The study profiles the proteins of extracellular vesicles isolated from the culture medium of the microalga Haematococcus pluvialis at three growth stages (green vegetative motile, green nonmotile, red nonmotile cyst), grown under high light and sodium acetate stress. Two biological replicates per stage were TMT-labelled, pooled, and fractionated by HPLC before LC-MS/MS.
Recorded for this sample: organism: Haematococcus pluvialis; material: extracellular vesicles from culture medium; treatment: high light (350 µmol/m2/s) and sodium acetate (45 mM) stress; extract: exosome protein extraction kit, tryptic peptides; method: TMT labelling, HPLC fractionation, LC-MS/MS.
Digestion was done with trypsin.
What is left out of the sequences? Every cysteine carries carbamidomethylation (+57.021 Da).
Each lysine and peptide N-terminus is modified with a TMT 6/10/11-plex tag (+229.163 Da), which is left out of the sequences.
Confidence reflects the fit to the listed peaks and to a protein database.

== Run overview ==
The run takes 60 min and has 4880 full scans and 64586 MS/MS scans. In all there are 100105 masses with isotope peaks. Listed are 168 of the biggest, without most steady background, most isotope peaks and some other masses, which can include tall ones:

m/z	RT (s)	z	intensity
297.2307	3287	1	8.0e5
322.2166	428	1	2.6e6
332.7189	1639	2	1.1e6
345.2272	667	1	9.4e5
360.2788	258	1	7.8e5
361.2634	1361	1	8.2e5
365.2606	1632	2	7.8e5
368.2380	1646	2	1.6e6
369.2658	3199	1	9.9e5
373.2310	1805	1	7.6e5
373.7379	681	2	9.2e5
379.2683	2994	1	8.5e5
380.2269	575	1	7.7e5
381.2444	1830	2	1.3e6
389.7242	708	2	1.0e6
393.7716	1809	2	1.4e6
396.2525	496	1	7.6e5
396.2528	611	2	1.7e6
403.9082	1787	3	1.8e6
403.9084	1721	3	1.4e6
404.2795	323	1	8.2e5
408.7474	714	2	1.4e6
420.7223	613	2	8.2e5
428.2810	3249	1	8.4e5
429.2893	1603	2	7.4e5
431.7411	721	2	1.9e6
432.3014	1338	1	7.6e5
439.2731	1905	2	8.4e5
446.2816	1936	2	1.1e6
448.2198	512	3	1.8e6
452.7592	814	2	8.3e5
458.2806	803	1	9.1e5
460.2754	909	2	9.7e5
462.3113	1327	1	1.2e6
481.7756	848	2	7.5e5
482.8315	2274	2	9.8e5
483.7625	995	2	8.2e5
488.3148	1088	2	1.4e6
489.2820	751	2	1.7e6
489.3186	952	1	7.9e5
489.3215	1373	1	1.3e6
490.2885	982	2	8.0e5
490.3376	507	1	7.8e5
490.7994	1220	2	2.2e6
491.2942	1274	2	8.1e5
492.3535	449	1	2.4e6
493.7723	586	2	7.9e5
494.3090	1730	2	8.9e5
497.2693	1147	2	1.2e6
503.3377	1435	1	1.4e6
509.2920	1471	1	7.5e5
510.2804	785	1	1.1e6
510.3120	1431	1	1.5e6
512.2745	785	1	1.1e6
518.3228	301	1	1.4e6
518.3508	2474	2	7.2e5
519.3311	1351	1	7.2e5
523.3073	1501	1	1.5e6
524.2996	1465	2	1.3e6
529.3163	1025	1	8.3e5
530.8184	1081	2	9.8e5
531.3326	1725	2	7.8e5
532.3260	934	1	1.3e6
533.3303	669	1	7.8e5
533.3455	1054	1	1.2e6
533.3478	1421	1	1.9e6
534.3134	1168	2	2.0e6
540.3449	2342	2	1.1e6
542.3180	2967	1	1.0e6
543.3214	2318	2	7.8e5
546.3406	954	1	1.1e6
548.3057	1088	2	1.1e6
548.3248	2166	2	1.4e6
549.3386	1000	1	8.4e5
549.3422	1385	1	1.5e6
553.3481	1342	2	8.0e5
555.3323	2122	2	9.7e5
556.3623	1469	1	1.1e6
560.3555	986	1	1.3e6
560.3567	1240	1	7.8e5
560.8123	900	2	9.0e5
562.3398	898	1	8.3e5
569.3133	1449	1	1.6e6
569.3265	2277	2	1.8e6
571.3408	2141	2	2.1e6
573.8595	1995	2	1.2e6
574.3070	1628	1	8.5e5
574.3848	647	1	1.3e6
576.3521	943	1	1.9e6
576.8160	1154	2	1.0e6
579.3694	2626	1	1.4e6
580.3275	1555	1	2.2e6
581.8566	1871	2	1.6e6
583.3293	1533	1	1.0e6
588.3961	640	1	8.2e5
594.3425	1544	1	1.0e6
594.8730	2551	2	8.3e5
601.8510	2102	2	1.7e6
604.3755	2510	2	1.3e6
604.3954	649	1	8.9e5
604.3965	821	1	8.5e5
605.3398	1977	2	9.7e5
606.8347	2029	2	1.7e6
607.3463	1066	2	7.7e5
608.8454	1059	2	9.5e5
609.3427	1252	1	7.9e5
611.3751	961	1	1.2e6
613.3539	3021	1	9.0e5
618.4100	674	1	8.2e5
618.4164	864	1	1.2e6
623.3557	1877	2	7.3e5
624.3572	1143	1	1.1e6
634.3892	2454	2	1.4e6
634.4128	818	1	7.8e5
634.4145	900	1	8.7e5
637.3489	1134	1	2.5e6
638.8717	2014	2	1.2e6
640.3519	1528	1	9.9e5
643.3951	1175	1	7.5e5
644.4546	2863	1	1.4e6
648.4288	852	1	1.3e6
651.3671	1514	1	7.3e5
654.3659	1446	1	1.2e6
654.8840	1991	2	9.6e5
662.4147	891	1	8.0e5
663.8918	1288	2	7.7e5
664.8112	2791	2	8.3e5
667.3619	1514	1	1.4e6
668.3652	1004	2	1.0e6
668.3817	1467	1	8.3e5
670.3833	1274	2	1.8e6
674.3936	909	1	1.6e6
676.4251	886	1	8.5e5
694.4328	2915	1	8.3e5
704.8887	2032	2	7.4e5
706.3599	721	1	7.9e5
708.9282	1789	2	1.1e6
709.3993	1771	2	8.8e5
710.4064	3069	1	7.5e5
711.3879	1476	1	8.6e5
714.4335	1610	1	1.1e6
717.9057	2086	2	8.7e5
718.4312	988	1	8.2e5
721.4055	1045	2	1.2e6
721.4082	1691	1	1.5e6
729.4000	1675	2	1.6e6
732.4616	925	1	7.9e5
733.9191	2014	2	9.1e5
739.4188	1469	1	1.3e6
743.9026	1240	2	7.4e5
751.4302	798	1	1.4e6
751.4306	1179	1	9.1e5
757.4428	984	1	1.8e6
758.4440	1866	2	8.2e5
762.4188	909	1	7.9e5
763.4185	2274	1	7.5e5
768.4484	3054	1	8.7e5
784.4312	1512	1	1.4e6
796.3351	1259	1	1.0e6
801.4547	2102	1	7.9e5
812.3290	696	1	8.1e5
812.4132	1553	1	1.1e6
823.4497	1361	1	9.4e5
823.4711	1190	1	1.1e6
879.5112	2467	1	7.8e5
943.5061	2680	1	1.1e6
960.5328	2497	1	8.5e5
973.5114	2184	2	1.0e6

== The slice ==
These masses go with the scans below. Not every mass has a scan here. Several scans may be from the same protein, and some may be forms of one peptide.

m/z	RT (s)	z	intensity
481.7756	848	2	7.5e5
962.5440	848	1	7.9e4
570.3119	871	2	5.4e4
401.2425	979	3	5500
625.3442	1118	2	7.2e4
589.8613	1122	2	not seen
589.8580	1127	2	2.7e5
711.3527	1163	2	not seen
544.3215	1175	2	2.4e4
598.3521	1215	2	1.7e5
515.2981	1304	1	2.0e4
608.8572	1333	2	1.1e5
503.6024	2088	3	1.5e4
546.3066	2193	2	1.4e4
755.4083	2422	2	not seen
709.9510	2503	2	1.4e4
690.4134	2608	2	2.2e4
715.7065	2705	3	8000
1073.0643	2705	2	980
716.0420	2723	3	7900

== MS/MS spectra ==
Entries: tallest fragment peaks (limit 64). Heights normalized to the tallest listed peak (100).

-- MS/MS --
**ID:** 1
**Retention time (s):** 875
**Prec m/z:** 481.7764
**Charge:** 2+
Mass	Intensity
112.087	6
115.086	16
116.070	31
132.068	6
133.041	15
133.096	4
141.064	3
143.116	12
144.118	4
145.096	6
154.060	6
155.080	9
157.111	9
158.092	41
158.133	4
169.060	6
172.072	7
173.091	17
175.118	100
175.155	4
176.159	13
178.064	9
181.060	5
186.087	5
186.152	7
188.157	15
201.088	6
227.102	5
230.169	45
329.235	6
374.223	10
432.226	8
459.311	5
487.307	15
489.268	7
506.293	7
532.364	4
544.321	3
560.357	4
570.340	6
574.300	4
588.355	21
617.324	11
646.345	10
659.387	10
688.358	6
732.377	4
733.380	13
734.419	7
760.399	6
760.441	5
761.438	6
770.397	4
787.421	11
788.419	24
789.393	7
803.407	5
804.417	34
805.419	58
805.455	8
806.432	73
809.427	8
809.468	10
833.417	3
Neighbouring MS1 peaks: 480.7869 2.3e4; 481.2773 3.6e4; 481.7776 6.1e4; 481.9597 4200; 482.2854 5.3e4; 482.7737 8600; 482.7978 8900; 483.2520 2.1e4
Hits:
  SGLTAER, 0.98
From: Anaphase promoting complex (APC) subunit 2 (HaLaN_04339, A0A699YJ12, Haematococcus lacustris)
Peak assignments: y1 (175.118), y6 (646.345), b2 (374.223), b3 (487.307), b4 (588.355), b5 (659.387), y1-NH3 (158.092), b4-H2O (570.340), a3 (459.311), a4 (560.357), imm. R-NH3 (112.087), tag ion (230.169)

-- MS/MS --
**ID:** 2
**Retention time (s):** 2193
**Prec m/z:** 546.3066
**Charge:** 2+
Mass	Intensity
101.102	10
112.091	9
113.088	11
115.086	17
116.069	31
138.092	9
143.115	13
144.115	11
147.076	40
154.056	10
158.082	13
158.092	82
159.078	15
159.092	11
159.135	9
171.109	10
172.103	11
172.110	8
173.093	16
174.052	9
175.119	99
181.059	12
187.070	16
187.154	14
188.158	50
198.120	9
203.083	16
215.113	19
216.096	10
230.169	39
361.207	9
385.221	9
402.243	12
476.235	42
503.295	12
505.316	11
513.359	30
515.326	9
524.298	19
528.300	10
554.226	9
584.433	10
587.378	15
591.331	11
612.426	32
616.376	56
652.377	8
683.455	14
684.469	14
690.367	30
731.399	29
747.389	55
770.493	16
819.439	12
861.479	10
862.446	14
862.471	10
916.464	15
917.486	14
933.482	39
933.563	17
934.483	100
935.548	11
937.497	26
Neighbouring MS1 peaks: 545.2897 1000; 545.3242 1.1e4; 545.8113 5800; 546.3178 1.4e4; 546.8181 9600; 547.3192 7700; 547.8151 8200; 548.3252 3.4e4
Hits:
  MDLTGLGR, 0.99
From: V-type proton ATPase subunit D (HaLaN_10344, A0A699YVU2, Haematococcus lacustris)
Peak assignments: y1 (175.119), y4 (402.243), y5 (503.295), y6 (616.376), y7 (731.399), b1 (361.207), b2 (476.235), b4 (690.367), b5 (747.389), b7 (917.486), y1-NH3 (158.092), y2-NH3 (215.113), y4-NH3 (385.221), tag ion (230.169)

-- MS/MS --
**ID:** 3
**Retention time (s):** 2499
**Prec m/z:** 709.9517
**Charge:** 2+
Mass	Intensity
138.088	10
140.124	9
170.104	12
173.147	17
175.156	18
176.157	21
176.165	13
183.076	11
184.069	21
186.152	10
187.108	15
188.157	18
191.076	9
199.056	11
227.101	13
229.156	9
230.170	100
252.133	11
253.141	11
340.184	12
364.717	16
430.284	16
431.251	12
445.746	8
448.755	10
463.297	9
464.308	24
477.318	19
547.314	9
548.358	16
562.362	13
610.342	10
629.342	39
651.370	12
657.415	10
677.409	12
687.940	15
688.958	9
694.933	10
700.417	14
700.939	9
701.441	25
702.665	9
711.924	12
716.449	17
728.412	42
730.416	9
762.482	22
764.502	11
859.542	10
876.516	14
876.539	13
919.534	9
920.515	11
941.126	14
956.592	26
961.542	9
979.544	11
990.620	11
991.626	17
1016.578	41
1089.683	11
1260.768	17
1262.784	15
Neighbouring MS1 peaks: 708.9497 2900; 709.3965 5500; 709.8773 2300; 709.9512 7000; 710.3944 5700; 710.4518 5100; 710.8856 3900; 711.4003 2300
Hits:
  TVLNSLVSK, 0.90
From: Anaphase promoting complex (APC) subunit 2 (HaLaN_04339, A0A699YJ12, Haematococcus lacustris)
Peak assignments: y2 (463.297), y3 (562.362), y5 (762.482), y6 (876.539), b2 (430.284), b4 (657.415), b7 (956.592), precursor-H2O++ (700.939), precursor-NH3++ (701.441), tag ion (230.170)

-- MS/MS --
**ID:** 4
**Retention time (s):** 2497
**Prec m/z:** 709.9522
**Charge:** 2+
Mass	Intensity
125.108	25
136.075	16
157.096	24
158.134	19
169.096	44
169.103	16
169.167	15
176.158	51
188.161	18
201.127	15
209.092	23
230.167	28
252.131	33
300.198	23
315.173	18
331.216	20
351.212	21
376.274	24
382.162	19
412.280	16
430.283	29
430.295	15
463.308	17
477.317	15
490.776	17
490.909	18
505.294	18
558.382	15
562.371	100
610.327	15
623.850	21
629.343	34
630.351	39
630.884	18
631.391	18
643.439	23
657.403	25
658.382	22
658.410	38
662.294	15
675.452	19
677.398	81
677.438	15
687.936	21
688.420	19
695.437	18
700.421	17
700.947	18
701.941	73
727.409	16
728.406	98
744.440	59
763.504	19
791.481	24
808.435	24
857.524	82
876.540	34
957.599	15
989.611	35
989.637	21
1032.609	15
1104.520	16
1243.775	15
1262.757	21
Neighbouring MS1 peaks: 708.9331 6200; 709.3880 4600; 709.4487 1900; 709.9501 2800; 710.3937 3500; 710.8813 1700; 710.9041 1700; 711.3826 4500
The same precursor as scan 3 and at about the same time. The peaks in common include scan 3's b2, b4, y2, y3 and y6.
Hits:
  TVLNSLVSK, 0.99
From: Anaphase promoting complex (APC) subunit 2 (HaLaN_04339, A0A699YJ12, Haematococcus lacustris)
Peak assignments: y1 (376.274), y2 (463.308), y3 (562.371), y4 (675.452), y6 (876.540), y7 (989.611), b1 (331.216), b2 (430.283), b4 (657.403), b5 (744.440), b6 (857.524), b5-NH3 (727.409), precursor-H2O++ (700.947), tag ion (230.167)

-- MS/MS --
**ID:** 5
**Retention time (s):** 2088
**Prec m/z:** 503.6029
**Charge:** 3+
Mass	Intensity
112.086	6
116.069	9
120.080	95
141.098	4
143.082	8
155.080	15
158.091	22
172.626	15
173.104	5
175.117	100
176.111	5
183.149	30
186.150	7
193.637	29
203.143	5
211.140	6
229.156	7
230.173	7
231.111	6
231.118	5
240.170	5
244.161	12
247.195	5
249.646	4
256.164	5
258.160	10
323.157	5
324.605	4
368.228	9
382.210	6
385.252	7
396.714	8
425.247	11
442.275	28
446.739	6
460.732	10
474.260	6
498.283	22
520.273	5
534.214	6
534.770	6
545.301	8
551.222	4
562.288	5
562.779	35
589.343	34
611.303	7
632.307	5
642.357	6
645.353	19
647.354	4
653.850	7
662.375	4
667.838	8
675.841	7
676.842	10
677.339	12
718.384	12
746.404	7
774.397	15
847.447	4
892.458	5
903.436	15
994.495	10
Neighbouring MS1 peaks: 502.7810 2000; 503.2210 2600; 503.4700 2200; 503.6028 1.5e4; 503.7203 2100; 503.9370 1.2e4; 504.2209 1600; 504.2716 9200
Hits:
  REFEEFGPIR, 0.99
From: RRM domain-containing protein (HaLaN_17764, A0A699ZPF3, Haematococcus lacustris)
Peak assignments: y1 (175.117), y3 (385.252), y4 (442.275), y5 (589.343), y6 (718.384), y8 (994.495), b1++ (193.637), b2++ (258.160), b3 (662.375), b5++ (460.732), b7++ (562.779), b8++ (611.303), b9++ (667.838), y1-NH3 (158.091), y3-NH3 (368.228), y4-NH3 (425.247), b2-NH3 (498.283), b2-NH3++ (249.646), b3-NH3 (645.353), b4-NH3 (774.397), b5-NH3 (903.436), GP internal (155.080), PI-CO internal (183.149), PI internal (211.140), imm. R-NH3 (112.086), imm. F (120.080)

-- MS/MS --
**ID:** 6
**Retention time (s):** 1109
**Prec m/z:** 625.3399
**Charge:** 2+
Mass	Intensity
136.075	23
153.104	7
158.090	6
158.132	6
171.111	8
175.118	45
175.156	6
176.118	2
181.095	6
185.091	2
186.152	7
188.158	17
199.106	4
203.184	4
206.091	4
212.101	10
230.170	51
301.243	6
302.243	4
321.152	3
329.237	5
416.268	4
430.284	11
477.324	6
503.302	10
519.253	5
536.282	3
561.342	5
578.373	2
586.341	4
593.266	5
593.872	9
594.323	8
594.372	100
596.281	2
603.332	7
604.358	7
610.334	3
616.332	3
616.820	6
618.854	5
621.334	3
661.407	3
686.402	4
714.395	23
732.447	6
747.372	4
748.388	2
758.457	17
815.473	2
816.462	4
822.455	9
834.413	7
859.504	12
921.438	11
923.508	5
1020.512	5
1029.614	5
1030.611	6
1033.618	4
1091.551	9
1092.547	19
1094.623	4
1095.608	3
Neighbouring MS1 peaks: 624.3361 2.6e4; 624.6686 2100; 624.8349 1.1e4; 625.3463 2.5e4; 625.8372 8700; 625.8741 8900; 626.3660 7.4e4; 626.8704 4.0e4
Hits:
  VSSPNPTYR, 0.99
From: Anaphase promoting complex (APC) subunit 2 (HaLaN_04339, A0A699YJ12, Haematococcus lacustris)
Peak assignments: y1 (175.118), y4 (536.282), y6 (747.372), y7 (834.413), y8 (921.438), b1 (329.237), b2 (416.268), b3 (503.302), b5 (714.395), y1-NH3 (158.090), y2-NH3 (321.152), y4-NH3 (519.253), a1 (301.243), a5 (686.402), precursor-H2O++ (616.332), precursor-NH3++ (616.820), imm. Y (136.075), tag ion (230.170)

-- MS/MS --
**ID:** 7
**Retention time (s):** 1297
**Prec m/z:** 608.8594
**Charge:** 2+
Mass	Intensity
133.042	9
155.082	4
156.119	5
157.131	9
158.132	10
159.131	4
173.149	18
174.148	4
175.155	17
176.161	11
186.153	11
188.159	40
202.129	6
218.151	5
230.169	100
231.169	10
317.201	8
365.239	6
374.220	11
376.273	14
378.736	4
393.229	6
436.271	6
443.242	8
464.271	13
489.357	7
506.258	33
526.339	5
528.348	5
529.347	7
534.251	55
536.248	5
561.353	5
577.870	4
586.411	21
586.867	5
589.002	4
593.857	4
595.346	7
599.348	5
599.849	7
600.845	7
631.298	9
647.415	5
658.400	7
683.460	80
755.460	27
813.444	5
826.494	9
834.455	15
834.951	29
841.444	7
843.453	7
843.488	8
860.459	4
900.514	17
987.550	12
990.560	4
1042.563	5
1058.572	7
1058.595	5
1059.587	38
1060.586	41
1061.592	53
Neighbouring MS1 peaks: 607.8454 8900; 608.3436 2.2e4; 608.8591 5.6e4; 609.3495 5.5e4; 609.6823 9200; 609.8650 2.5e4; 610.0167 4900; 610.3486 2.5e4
Hits:
  SGCPPLK, 0.99
From: Large ribosomal subunit protein uL3c (HaLaN_04960, A0A699YPQ9, Haematococcus lacustris)
Peak assignments: y1 (376.273), y2 (489.357), y3 (586.411), y4 (683.460), y5 (843.488), y6 (900.514), b1 (317.201), b2 (374.220), b3 (534.251), b4 (631.298), b6 (841.444), a3 (506.258), a6 (813.444), precursor-H2O++ (599.849), imm. C(cam) (133.042), tag ion (230.169)

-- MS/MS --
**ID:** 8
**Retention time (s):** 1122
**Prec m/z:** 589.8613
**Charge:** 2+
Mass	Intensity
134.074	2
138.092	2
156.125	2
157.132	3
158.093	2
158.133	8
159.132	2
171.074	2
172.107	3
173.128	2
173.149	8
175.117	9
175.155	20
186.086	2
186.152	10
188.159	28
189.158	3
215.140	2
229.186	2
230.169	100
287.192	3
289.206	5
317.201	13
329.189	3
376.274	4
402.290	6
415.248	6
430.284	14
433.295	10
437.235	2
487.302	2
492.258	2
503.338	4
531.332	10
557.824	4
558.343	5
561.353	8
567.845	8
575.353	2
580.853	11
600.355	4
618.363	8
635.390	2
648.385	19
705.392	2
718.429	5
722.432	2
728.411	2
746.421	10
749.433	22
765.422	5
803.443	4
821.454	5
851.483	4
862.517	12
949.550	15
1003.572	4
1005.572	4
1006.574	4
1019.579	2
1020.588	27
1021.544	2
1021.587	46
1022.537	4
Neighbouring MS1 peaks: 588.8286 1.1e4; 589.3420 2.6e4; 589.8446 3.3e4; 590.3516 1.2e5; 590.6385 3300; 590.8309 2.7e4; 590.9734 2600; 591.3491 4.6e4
Hits:
  SLTSQGK, 0.99
From: Anaphase promoting complex (APC) subunit 2 (HaLaN_04339, A0A699YJ12, Haematococcus lacustris)
Peak assignments: y1 (376.274), y2 (433.295), y3 (561.353), y4 (648.385), y5 (749.433), y6 (862.517), b1 (317.201), b2 (430.284), b3 (531.332), b4 (618.363), b5 (746.421), b6 (803.443), b4-H2O (600.355), b5-H2O (728.411), a1 (289.206), a2 (402.290), a3 (503.338), a5 (718.429), precursor-H2O++ (580.853), tag ion (230.169)

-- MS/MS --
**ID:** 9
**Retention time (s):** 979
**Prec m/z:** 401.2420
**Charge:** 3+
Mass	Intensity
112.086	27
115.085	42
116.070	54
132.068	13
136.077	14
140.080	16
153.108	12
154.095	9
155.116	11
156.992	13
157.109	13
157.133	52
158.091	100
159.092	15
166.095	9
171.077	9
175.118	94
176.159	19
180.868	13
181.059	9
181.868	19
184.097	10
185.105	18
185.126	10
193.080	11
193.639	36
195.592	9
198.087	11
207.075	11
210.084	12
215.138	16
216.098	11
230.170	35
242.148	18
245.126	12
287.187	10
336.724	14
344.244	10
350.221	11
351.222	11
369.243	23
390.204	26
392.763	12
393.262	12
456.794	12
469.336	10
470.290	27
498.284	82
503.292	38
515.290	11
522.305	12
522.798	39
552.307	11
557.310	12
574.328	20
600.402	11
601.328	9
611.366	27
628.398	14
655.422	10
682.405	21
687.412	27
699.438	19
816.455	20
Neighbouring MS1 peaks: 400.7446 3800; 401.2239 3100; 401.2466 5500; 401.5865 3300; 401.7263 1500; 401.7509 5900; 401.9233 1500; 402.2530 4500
Hits:
  RELAIQSR, 0.99
From: ABC transmembrane type-1 domain-containing protein (HaLaN_32481, A0A6A0AK04, Haematococcus lacustris)
Peak assignments: y1 (175.118), y3 (390.204), y4 (503.292), y5 (574.328), y6 (687.412), y7 (816.455), b1++ (193.639), b3 (628.398), b4 (699.438), b4++ (350.221), y1-H2O (157.109), y1-NH3 (158.091), y2-NH3 (245.126), y5-NH3 (557.310), b2-NH3 (498.284), b3-NH3 (611.366), b4-NH3 (682.405), a3 (600.402), LA-CO internal (157.133), LA internal (185.126), QS-H2O internal (198.087), QS internal (216.098), IQ internal (242.148), imm. R-NH3 (112.086), tag ion (230.170)

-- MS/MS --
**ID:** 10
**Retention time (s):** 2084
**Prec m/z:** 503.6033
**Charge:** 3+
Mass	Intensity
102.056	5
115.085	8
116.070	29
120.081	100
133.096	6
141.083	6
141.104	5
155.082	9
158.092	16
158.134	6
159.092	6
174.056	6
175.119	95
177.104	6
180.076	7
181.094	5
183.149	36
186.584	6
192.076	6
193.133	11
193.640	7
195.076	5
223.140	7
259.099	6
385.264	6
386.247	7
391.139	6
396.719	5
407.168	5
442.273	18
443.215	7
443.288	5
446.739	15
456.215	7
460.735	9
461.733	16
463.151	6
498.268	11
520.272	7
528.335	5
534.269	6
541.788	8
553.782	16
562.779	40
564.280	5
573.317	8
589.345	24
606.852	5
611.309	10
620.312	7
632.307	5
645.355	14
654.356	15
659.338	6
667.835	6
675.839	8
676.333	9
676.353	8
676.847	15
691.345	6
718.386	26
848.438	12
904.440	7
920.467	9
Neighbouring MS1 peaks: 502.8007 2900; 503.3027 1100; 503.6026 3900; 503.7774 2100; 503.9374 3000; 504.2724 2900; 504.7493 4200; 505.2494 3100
The same precursor as scan 5 and at about the same time. The peaks in common include that scan's b1++, b5++, b7++, b8++, y1, y4, y5 and y6.
Hits:
  REFEEFGPIR, 0.99
From: RRM domain-containing protein (HaLaN_17764, A0A699ZPF3, Haematococcus lacustris)
Peak assignments: y1 (175.119), y3++ (193.133), y4 (442.273), y5 (589.345), y6 (718.386), b1++ (193.640), b5 (920.467), b5++ (460.735), b6++ (534.269), b7++ (562.779), b8++ (611.309), y1-NH3 (158.092), b3-NH3 (645.355), b7-H2O++ (553.782), b9-NH3++ (659.338), GP internal (155.082), imm. E (102.056), imm. F (120.081)

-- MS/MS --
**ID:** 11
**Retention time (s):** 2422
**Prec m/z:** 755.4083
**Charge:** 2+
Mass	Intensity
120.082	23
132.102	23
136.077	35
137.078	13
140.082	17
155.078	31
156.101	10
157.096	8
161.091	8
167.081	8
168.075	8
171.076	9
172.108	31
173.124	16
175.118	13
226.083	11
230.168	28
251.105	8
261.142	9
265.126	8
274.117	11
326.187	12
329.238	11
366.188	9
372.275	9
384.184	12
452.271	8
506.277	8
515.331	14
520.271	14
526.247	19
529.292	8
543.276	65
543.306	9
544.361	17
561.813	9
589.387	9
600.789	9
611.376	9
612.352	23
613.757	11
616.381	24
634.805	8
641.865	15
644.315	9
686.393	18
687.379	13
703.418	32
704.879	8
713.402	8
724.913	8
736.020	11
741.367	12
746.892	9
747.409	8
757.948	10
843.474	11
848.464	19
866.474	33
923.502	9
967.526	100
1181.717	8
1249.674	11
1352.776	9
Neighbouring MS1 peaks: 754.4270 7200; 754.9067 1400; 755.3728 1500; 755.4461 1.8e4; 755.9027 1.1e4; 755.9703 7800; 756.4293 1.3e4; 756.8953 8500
Hits:
  SVVTSYTPGQEL, 0.90
From: Large ribosomal subunit protein uL3c (HaLaN_04960, A0A699YPQ9, Haematococcus lacustris)
Peak assignments: y1 (132.102), y2 (261.142), y5 (543.276), y6 (644.315), b3 (515.331), b4 (616.381), b5 (703.418), b6 (866.474), b7 (967.526), b10 (1249.674), y5-NH3 (526.247), b6-H2O (848.464), precursor-NH3++ (746.892), TPGQ internal (384.184), imm. Y (136.077), tag ion (230.168)

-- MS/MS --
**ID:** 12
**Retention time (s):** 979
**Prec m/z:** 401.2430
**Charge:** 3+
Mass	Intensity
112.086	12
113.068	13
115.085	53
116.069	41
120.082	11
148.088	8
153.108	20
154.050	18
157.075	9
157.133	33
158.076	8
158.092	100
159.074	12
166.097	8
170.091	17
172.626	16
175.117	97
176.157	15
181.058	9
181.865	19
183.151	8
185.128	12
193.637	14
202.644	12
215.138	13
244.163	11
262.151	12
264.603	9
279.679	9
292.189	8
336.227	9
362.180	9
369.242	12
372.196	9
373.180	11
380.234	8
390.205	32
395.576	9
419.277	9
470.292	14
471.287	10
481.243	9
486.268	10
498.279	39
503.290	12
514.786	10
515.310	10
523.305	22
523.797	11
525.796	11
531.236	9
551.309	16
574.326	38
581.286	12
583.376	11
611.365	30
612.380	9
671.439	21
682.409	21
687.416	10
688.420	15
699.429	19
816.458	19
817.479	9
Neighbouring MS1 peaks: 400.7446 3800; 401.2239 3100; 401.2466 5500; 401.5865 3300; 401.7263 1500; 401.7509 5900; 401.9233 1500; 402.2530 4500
The same precursor as scan 9 and at about the same time. Recurring here: scan 9's b1++, b4, y1, y3, y4, y5, y6 and y7.
Hits:
  RELAIQSR, 0.99
From: ABC transmembrane type-1 domain-containing protein (HaLaN_32481, A0A6A0AK04, Haematococcus lacustris)
Peak assignments: y1 (175.117), y2 (262.151), y3 (390.205), y4 (503.290), y5 (574.326), y6 (687.416), y7 (816.458), b1++ (193.637), b2 (515.310), b4 (699.429), y1-NH3 (158.092), y3-H2O (372.196), y3-NH3 (373.180), y4-NH3 (486.268), b2-NH3 (498.279), b3-NH3 (611.365), b4-NH3 (682.409), a4 (671.439), LA-CO internal (157.133), LA internal (185.128), imm. R-NH3 (112.086)

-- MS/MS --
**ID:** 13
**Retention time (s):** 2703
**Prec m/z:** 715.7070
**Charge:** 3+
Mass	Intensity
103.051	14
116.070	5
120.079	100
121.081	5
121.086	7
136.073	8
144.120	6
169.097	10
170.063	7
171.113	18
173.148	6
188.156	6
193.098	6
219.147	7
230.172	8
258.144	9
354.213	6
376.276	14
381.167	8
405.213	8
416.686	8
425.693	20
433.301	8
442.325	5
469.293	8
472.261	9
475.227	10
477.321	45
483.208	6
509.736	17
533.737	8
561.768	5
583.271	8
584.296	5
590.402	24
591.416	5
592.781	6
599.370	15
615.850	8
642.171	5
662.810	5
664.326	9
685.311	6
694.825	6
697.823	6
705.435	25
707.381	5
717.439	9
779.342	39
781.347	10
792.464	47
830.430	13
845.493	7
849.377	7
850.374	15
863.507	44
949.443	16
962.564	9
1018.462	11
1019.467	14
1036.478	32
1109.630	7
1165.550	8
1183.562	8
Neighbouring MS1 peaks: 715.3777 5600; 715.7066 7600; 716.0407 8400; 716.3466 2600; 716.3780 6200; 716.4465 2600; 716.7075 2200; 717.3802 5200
Hits:
  EM[+15.9949]ASDAVSFVASDITK, 0.99
From: ABC transmembrane type-1 domain-containing protein (HaLaN_32481, A0A6A0AK04, Haematococcus lacustris)
Peak assignments: y1 (376.276), y2 (477.321), y3 (590.402), y4 (705.435), y5 (792.464), y6 (863.507), y7 (962.564), y8 (1109.630), b4 (664.326), b5 (779.342), b6 (850.374), b7 (949.443), b8 (1036.478), b9 (1183.562), y6-H2O (845.493), b8-H2O (1018.462), b9-H2O (1165.550), AV internal (171.113), AVS internal (258.144), AVSF internal (405.213), imm. F (120.079), imm. F iso1 (121.081)

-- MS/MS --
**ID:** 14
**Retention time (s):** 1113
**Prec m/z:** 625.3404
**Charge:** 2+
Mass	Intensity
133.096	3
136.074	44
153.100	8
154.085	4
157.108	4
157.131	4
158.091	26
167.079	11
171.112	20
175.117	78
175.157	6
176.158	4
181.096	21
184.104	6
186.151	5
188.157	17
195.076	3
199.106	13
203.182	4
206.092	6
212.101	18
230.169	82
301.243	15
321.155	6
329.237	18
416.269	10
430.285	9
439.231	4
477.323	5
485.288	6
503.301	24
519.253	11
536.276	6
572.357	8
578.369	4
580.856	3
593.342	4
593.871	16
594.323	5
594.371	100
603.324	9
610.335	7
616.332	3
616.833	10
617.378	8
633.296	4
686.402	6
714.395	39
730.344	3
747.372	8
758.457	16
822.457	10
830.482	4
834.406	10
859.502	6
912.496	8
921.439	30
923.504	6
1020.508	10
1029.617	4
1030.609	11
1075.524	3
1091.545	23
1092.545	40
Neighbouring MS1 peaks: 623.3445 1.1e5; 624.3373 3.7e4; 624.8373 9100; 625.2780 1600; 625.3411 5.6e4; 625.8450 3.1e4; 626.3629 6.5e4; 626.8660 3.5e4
The same precursor as scan 6 and at about the same time. The peaks in common include that scan's b2, b3, b5, y1, y4, y6, y7 and y8.
Hits:
  VSSPNPTYR, 0.99
From: Anaphase promoting complex (APC) subunit 2 (HaLaN_04339, A0A699YJ12, Haematococcus lacustris)
Peak assignments: y1 (175.117), y3 (439.231), y4 (536.276), y6 (747.372), y7 (834.406), y8 (921.439), b1 (329.237), b2 (416.269), b3 (503.301), b5 (714.395), b7 (912.496), y1-H2O (157.108), y1-NH3 (158.091), y2-NH3 (321.155), y4-NH3 (519.253), y5-NH3 (633.296), y6-NH3 (730.344), b3-H2O (485.288), a1 (301.243), a5 (686.402), precursor-H2O++ (616.332), imm. Y (136.074), tag ion (230.169)

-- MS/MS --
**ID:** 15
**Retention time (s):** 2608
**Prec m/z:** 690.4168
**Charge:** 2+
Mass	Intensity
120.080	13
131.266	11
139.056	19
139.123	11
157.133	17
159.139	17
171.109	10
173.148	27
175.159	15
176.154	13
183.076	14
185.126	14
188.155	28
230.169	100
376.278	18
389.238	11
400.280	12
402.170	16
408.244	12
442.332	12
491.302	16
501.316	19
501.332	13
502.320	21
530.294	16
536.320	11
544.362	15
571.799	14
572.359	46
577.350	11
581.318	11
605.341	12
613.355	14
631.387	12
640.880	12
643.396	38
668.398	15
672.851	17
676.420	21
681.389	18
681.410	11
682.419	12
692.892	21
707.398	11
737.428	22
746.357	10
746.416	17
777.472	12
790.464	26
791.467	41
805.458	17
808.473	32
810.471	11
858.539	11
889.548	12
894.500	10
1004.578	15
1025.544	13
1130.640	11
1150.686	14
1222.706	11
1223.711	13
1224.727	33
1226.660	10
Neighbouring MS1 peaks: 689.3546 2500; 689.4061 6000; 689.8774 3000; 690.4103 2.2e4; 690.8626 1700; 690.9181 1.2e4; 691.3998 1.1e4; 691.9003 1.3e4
Hits:
  TGLAAFVDK, 0.98
From: RRM domain-containing protein (HaLaN_17764, A0A699ZPF3, Haematococcus lacustris)
Peak assignments: y1 (376.278), y2 (491.302), y4 (737.428), y5 (808.473), b3 (501.316), b4 (572.359), b5 (643.396), b6 (790.464), b7 (889.548), b8 (1004.578), a4 (544.362), precursor-H2O++ (681.410), imm. F (120.080), tag ion (230.169)

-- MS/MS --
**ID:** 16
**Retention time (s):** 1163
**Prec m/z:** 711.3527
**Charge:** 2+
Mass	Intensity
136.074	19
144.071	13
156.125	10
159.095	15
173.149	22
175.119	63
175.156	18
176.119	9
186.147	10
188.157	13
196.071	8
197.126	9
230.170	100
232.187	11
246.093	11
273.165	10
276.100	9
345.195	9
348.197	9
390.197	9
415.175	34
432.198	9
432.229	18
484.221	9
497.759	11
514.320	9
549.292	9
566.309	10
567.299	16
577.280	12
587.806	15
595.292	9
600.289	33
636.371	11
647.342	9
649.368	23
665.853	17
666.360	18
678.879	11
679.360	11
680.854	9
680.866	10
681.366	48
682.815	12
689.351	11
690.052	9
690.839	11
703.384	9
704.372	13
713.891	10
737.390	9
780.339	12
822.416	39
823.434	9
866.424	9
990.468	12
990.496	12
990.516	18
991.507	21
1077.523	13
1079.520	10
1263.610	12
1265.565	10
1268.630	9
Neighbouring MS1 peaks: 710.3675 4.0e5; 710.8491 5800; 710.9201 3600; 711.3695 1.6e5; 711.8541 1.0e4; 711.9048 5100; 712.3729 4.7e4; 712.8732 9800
Hits:
  DSYVQPAPCR, 0.99
From: Deoxycytidine kinase (HaLaN_30543, A0A6A0AGY0, Haematococcus lacustris)
Peak assignments: y1 (175.119), y3 (432.198), y5 (600.289), y8 (990.496), y9 (1077.523), b1 (345.195), b2 (432.229), b3 (595.292), b5 (822.416), b7 (990.516), y3-NH3 (415.175), b3-H2O (577.280), a3 (567.299), imm. Y (136.074), tag ion (230.170)

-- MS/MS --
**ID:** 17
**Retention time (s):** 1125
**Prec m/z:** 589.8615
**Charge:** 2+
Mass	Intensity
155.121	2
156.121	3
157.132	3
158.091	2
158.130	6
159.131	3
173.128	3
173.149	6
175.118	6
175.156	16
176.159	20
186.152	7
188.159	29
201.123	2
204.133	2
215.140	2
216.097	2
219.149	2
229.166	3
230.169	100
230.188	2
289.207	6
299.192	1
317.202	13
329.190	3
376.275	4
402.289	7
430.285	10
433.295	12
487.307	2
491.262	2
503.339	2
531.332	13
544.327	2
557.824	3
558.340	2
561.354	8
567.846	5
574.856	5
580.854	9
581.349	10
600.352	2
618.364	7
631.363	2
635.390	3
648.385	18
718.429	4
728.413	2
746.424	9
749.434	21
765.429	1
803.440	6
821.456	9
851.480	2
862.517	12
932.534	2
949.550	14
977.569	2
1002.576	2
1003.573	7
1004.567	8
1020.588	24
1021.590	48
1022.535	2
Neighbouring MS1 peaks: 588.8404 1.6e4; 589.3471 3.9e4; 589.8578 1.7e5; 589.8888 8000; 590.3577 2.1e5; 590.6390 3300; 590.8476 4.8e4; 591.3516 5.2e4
Same precursor as scan 8 and at about the same time. Shared peaks include scan 8's b5, b6, y1, y2, y3, y4, y5 and y6.
Hits:
  SLTSQGK, 0.99
From: Anaphase promoting complex (APC) subunit 2 (HaLaN_04339, A0A699YJ12, Haematococcus lacustris)
Peak assignments: y1 (376.275), y2 (433.295), y3 (561.354), y4 (648.385), y5 (749.434), y6 (862.517), b1 (317.202), b2 (430.285), b3 (531.332), b4 (618.364), b5 (746.424), b6 (803.440), y3-NH3 (544.327), y4-NH3 (631.363), b4-H2O (600.352), b5-H2O (728.413), a1 (289.207), a2 (402.289), a3 (503.339), a5 (718.429), precursor-H2O++ (580.854), precursor-NH3++ (581.349), tag ion (230.169)

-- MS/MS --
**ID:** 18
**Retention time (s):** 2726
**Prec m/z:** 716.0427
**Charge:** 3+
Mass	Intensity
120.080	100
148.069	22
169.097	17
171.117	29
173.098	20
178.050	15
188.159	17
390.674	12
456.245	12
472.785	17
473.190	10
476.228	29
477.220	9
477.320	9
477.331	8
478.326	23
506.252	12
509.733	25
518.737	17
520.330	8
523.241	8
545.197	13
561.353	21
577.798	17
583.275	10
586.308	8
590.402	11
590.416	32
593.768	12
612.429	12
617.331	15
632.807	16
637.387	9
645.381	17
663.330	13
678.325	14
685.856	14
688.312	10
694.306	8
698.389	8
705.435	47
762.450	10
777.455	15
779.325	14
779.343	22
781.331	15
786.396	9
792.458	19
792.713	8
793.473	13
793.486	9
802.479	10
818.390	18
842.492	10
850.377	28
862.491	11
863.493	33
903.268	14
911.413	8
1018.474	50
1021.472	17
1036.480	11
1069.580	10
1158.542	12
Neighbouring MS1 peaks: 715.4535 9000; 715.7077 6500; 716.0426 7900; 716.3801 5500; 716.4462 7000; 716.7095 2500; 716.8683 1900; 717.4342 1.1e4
Hits:
  EM[+15.9949]ASDAVSFVASDITK as its M+1 isotope, 0.99
From: ABC transmembrane type-1 domain-containing protein (HaLaN_32481, A0A6A0AK04, Haematococcus lacustris)
Peak assignments: y2 (477.320), y3 (590.402), y4 (705.435), y5 (792.458), y6 (863.493), b2 (506.252), b5 (779.343), b6 (850.377), b8 (1036.480), y7-H2O++ (472.785), b8-H2O (1018.474), imm. F (120.080)

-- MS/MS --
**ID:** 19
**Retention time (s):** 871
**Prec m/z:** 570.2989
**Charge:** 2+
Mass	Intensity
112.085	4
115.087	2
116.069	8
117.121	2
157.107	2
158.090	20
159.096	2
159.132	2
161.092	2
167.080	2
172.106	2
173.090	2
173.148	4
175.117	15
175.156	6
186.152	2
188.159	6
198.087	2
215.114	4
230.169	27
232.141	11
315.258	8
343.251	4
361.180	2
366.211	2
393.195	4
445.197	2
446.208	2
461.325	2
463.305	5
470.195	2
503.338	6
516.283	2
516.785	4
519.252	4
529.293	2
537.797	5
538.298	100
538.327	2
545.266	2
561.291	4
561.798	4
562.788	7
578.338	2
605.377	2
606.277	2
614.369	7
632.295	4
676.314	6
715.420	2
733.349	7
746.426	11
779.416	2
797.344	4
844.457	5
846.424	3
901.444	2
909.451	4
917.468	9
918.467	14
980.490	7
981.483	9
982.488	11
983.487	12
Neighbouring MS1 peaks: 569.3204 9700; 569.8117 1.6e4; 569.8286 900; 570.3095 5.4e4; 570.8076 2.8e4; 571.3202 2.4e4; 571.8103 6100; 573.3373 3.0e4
Hits:
  ITSM[+15.9949]TEGR, 0.99
From: isoleucine--tRNA ligase (HaLaN_10747, A0A699Z6A7, Haematococcus lacustris)
Peak assignments: y1 (175.117), y2 (232.141), y3 (361.180), y7 (797.344), b1 (343.251), b5 (779.416), y1-H2O (157.107), y1-NH3 (158.090), y2-NH3 (215.114), y4-NH3 (445.197), y5-CH4SO (545.266), y6-CH4SO (632.295), y7-CH4SO (733.349), b4-CH4SO (614.369), b5-CH4SO (715.420), b6-CH4SO (844.457), a1 (315.258), a3 (503.338), precursor-CH4SO++ (538.298), precursor-H2O++ (561.291), precursor-NH3++ (561.798), imm. R-NH3 (112.085), tag ion (230.169), y1-NH3 iso1 (159.096)

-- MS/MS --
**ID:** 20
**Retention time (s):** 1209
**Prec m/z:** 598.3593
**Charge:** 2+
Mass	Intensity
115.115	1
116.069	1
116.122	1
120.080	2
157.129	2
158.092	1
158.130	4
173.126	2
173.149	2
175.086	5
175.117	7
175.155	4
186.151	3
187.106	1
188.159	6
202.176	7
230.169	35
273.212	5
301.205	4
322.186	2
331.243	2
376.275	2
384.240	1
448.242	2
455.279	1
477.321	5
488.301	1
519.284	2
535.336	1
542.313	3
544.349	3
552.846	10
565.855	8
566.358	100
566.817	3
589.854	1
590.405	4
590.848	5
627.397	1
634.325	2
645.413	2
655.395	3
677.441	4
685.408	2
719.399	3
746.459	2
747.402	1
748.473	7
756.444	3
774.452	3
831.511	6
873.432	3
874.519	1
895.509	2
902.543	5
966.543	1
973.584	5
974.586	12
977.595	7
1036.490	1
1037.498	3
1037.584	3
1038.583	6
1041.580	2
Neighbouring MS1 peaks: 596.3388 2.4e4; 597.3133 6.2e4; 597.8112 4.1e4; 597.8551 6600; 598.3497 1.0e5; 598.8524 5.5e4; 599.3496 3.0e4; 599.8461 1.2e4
Hits:
  AM[+15.9949]ASITK, 0.85
From: ABC transmembrane type-1 domain-containing protein (HaLaN_32481, A0A6A0AK04, Haematococcus lacustris)
Peak assignments: y1 (376.275), y2 (477.321), y3 (590.405), y4 (677.441), y5 (748.473), y6 (895.509), b1 (301.205), b2 (448.242), b3 (519.284), b5 (719.399), y6-CH4SO (831.511), b2-CH4SO (384.240), b3-CH4SO (455.279), b4-CH4SO (542.313), b5-CH4SO (655.395), b6-CH4SO (756.444), a1 (273.212), precursor-CH4SO++ (566.358), precursor-NH3++ (589.854), tag ion (230.169)

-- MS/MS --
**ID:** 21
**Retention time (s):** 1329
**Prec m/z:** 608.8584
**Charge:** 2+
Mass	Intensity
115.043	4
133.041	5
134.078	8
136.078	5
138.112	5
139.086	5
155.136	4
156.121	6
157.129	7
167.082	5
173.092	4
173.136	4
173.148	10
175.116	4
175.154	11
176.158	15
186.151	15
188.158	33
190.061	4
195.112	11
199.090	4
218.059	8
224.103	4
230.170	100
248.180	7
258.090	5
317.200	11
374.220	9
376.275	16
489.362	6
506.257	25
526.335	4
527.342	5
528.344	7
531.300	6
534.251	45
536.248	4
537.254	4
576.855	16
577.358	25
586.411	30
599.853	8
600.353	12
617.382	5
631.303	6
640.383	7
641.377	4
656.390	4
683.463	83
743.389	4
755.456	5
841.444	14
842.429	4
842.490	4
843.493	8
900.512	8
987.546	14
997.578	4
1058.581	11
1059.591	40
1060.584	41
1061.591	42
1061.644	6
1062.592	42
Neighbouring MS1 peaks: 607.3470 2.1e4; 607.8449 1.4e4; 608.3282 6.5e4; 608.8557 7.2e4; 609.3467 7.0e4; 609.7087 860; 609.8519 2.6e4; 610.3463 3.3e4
The same precursor as scan 7. Recurring here: scan 7's b4, b6, y1, y2, y3, y4, y5 and y6.
Hits:
  SGCPPLK, 0.99
From: Large ribosomal subunit protein uL3c (HaLaN_04960, A0A699YPQ9, Haematococcus lacustris)
Peak assignments: y1 (376.275), y2 (489.362), y3 (586.411), y4 (683.463), y5 (843.493), y6 (900.512), b1 (317.200), b2 (374.220), b3 (534.251), b4 (631.303), b6 (841.444), a3 (506.257), precursor-H2O++ (599.853), imm. C(cam) (133.041), tag ion (230.170)

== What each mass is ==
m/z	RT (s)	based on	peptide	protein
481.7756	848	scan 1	SGLTAER	Anaphase promoting complex (APC) subunit 2 (A0A699YJ12)
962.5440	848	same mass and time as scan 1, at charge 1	SGLTAER	Anaphase promoting complex (APC) subunit 2 (A0A699YJ12)
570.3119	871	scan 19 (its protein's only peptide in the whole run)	ITSM[+15.9949]TEGR	isoleucine--tRNA ligase (A0A699Z6A7) (rests on one peptide)
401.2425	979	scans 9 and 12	RELAIQSR	ABC transmembrane type-1 domain-containing protein (A0A6A0AK04)
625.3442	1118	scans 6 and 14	VSSPNPTYR	Anaphase promoting complex (APC) subunit 2 (A0A699YJ12)
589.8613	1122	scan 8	SLTSQGK	Anaphase promoting complex (APC) subunit 2 (A0A699YJ12)
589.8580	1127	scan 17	SLTSQGK	Anaphase promoting complex (APC) subunit 2 (A0A699YJ12)
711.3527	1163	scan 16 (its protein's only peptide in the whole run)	DSYVQPAPCR	Deoxycytidine kinase (A0A6A0AGY0) (rests on one peptide)
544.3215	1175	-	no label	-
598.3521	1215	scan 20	AM[+15.9949]ASITK	ABC transmembrane type-1 domain-containing protein (A0A6A0AK04)
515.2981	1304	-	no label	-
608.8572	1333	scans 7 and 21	SGCPPLK	Large ribosomal subunit protein uL3c (A0A699YPQ9)
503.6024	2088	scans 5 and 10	REFEEFGPIR	RRM domain-containing protein (A0A699ZPF3)
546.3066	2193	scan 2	MDLTGLGR	V-type proton ATPase subunit D (A0A699YVU2)
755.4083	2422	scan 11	SVVTSYTPGQEL	Large ribosomal subunit protein uL3c (A0A699YPQ9)
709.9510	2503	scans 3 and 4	TVLNSLVSK	Anaphase promoting complex (APC) subunit 2 (A0A699YJ12)
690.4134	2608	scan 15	TGLAAFVDK	RRM domain-containing protein (A0A699ZPF3)
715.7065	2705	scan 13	EM[+15.9949]ASDAVSFVASDITK	ABC transmembrane type-1 domain-containing protein (A0A6A0AK04)
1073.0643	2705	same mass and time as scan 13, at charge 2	EM[+15.9949]ASDAVSFVASDITK	ABC transmembrane type-1 domain-containing protein (A0A6A0AK04)
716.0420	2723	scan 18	EM[+15.9949]ASDAVSFVASDITK as its M+1 isotope	ABC transmembrane type-1 domain-containing protein (A0A6A0AK04)

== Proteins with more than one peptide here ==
- Scans 1, 3, 4, 6, 8, 14 and 17: 4 peptides of Anaphase promoting complex (APC) subunit 2 (HaLaN_04339, A0A699YJ12, Haematococcus lacustris). These scans cover residues 162-168, 205-213, 346-352 and 747-755 of its 765 residues.
- Scans 5, 10 and 15: 2 peptides of RRM domain-containing protein (HaLaN_17764, A0A699ZPF3, Haematococcus lacustris). These scans cover residues 87-95 and 188-197 of its 239 residues.
- Scans 7, 11 and 21: 2 peptides of Large ribosomal subunit protein uL3c (HaLaN_04960, A0A699YPQ9, Haematococcus lacustris). These scans cover residues 114-120 and 131-142 of its 259 residues.
- Scans 9, 12, 13, 18 and 20: 3 peptides of ABC transmembrane type-1 domain-containing protein (HaLaN_32481, A0A6A0AK04, Haematococcus lacustris). These scans cover residues 38-60 and 127-134 of its 143 residues.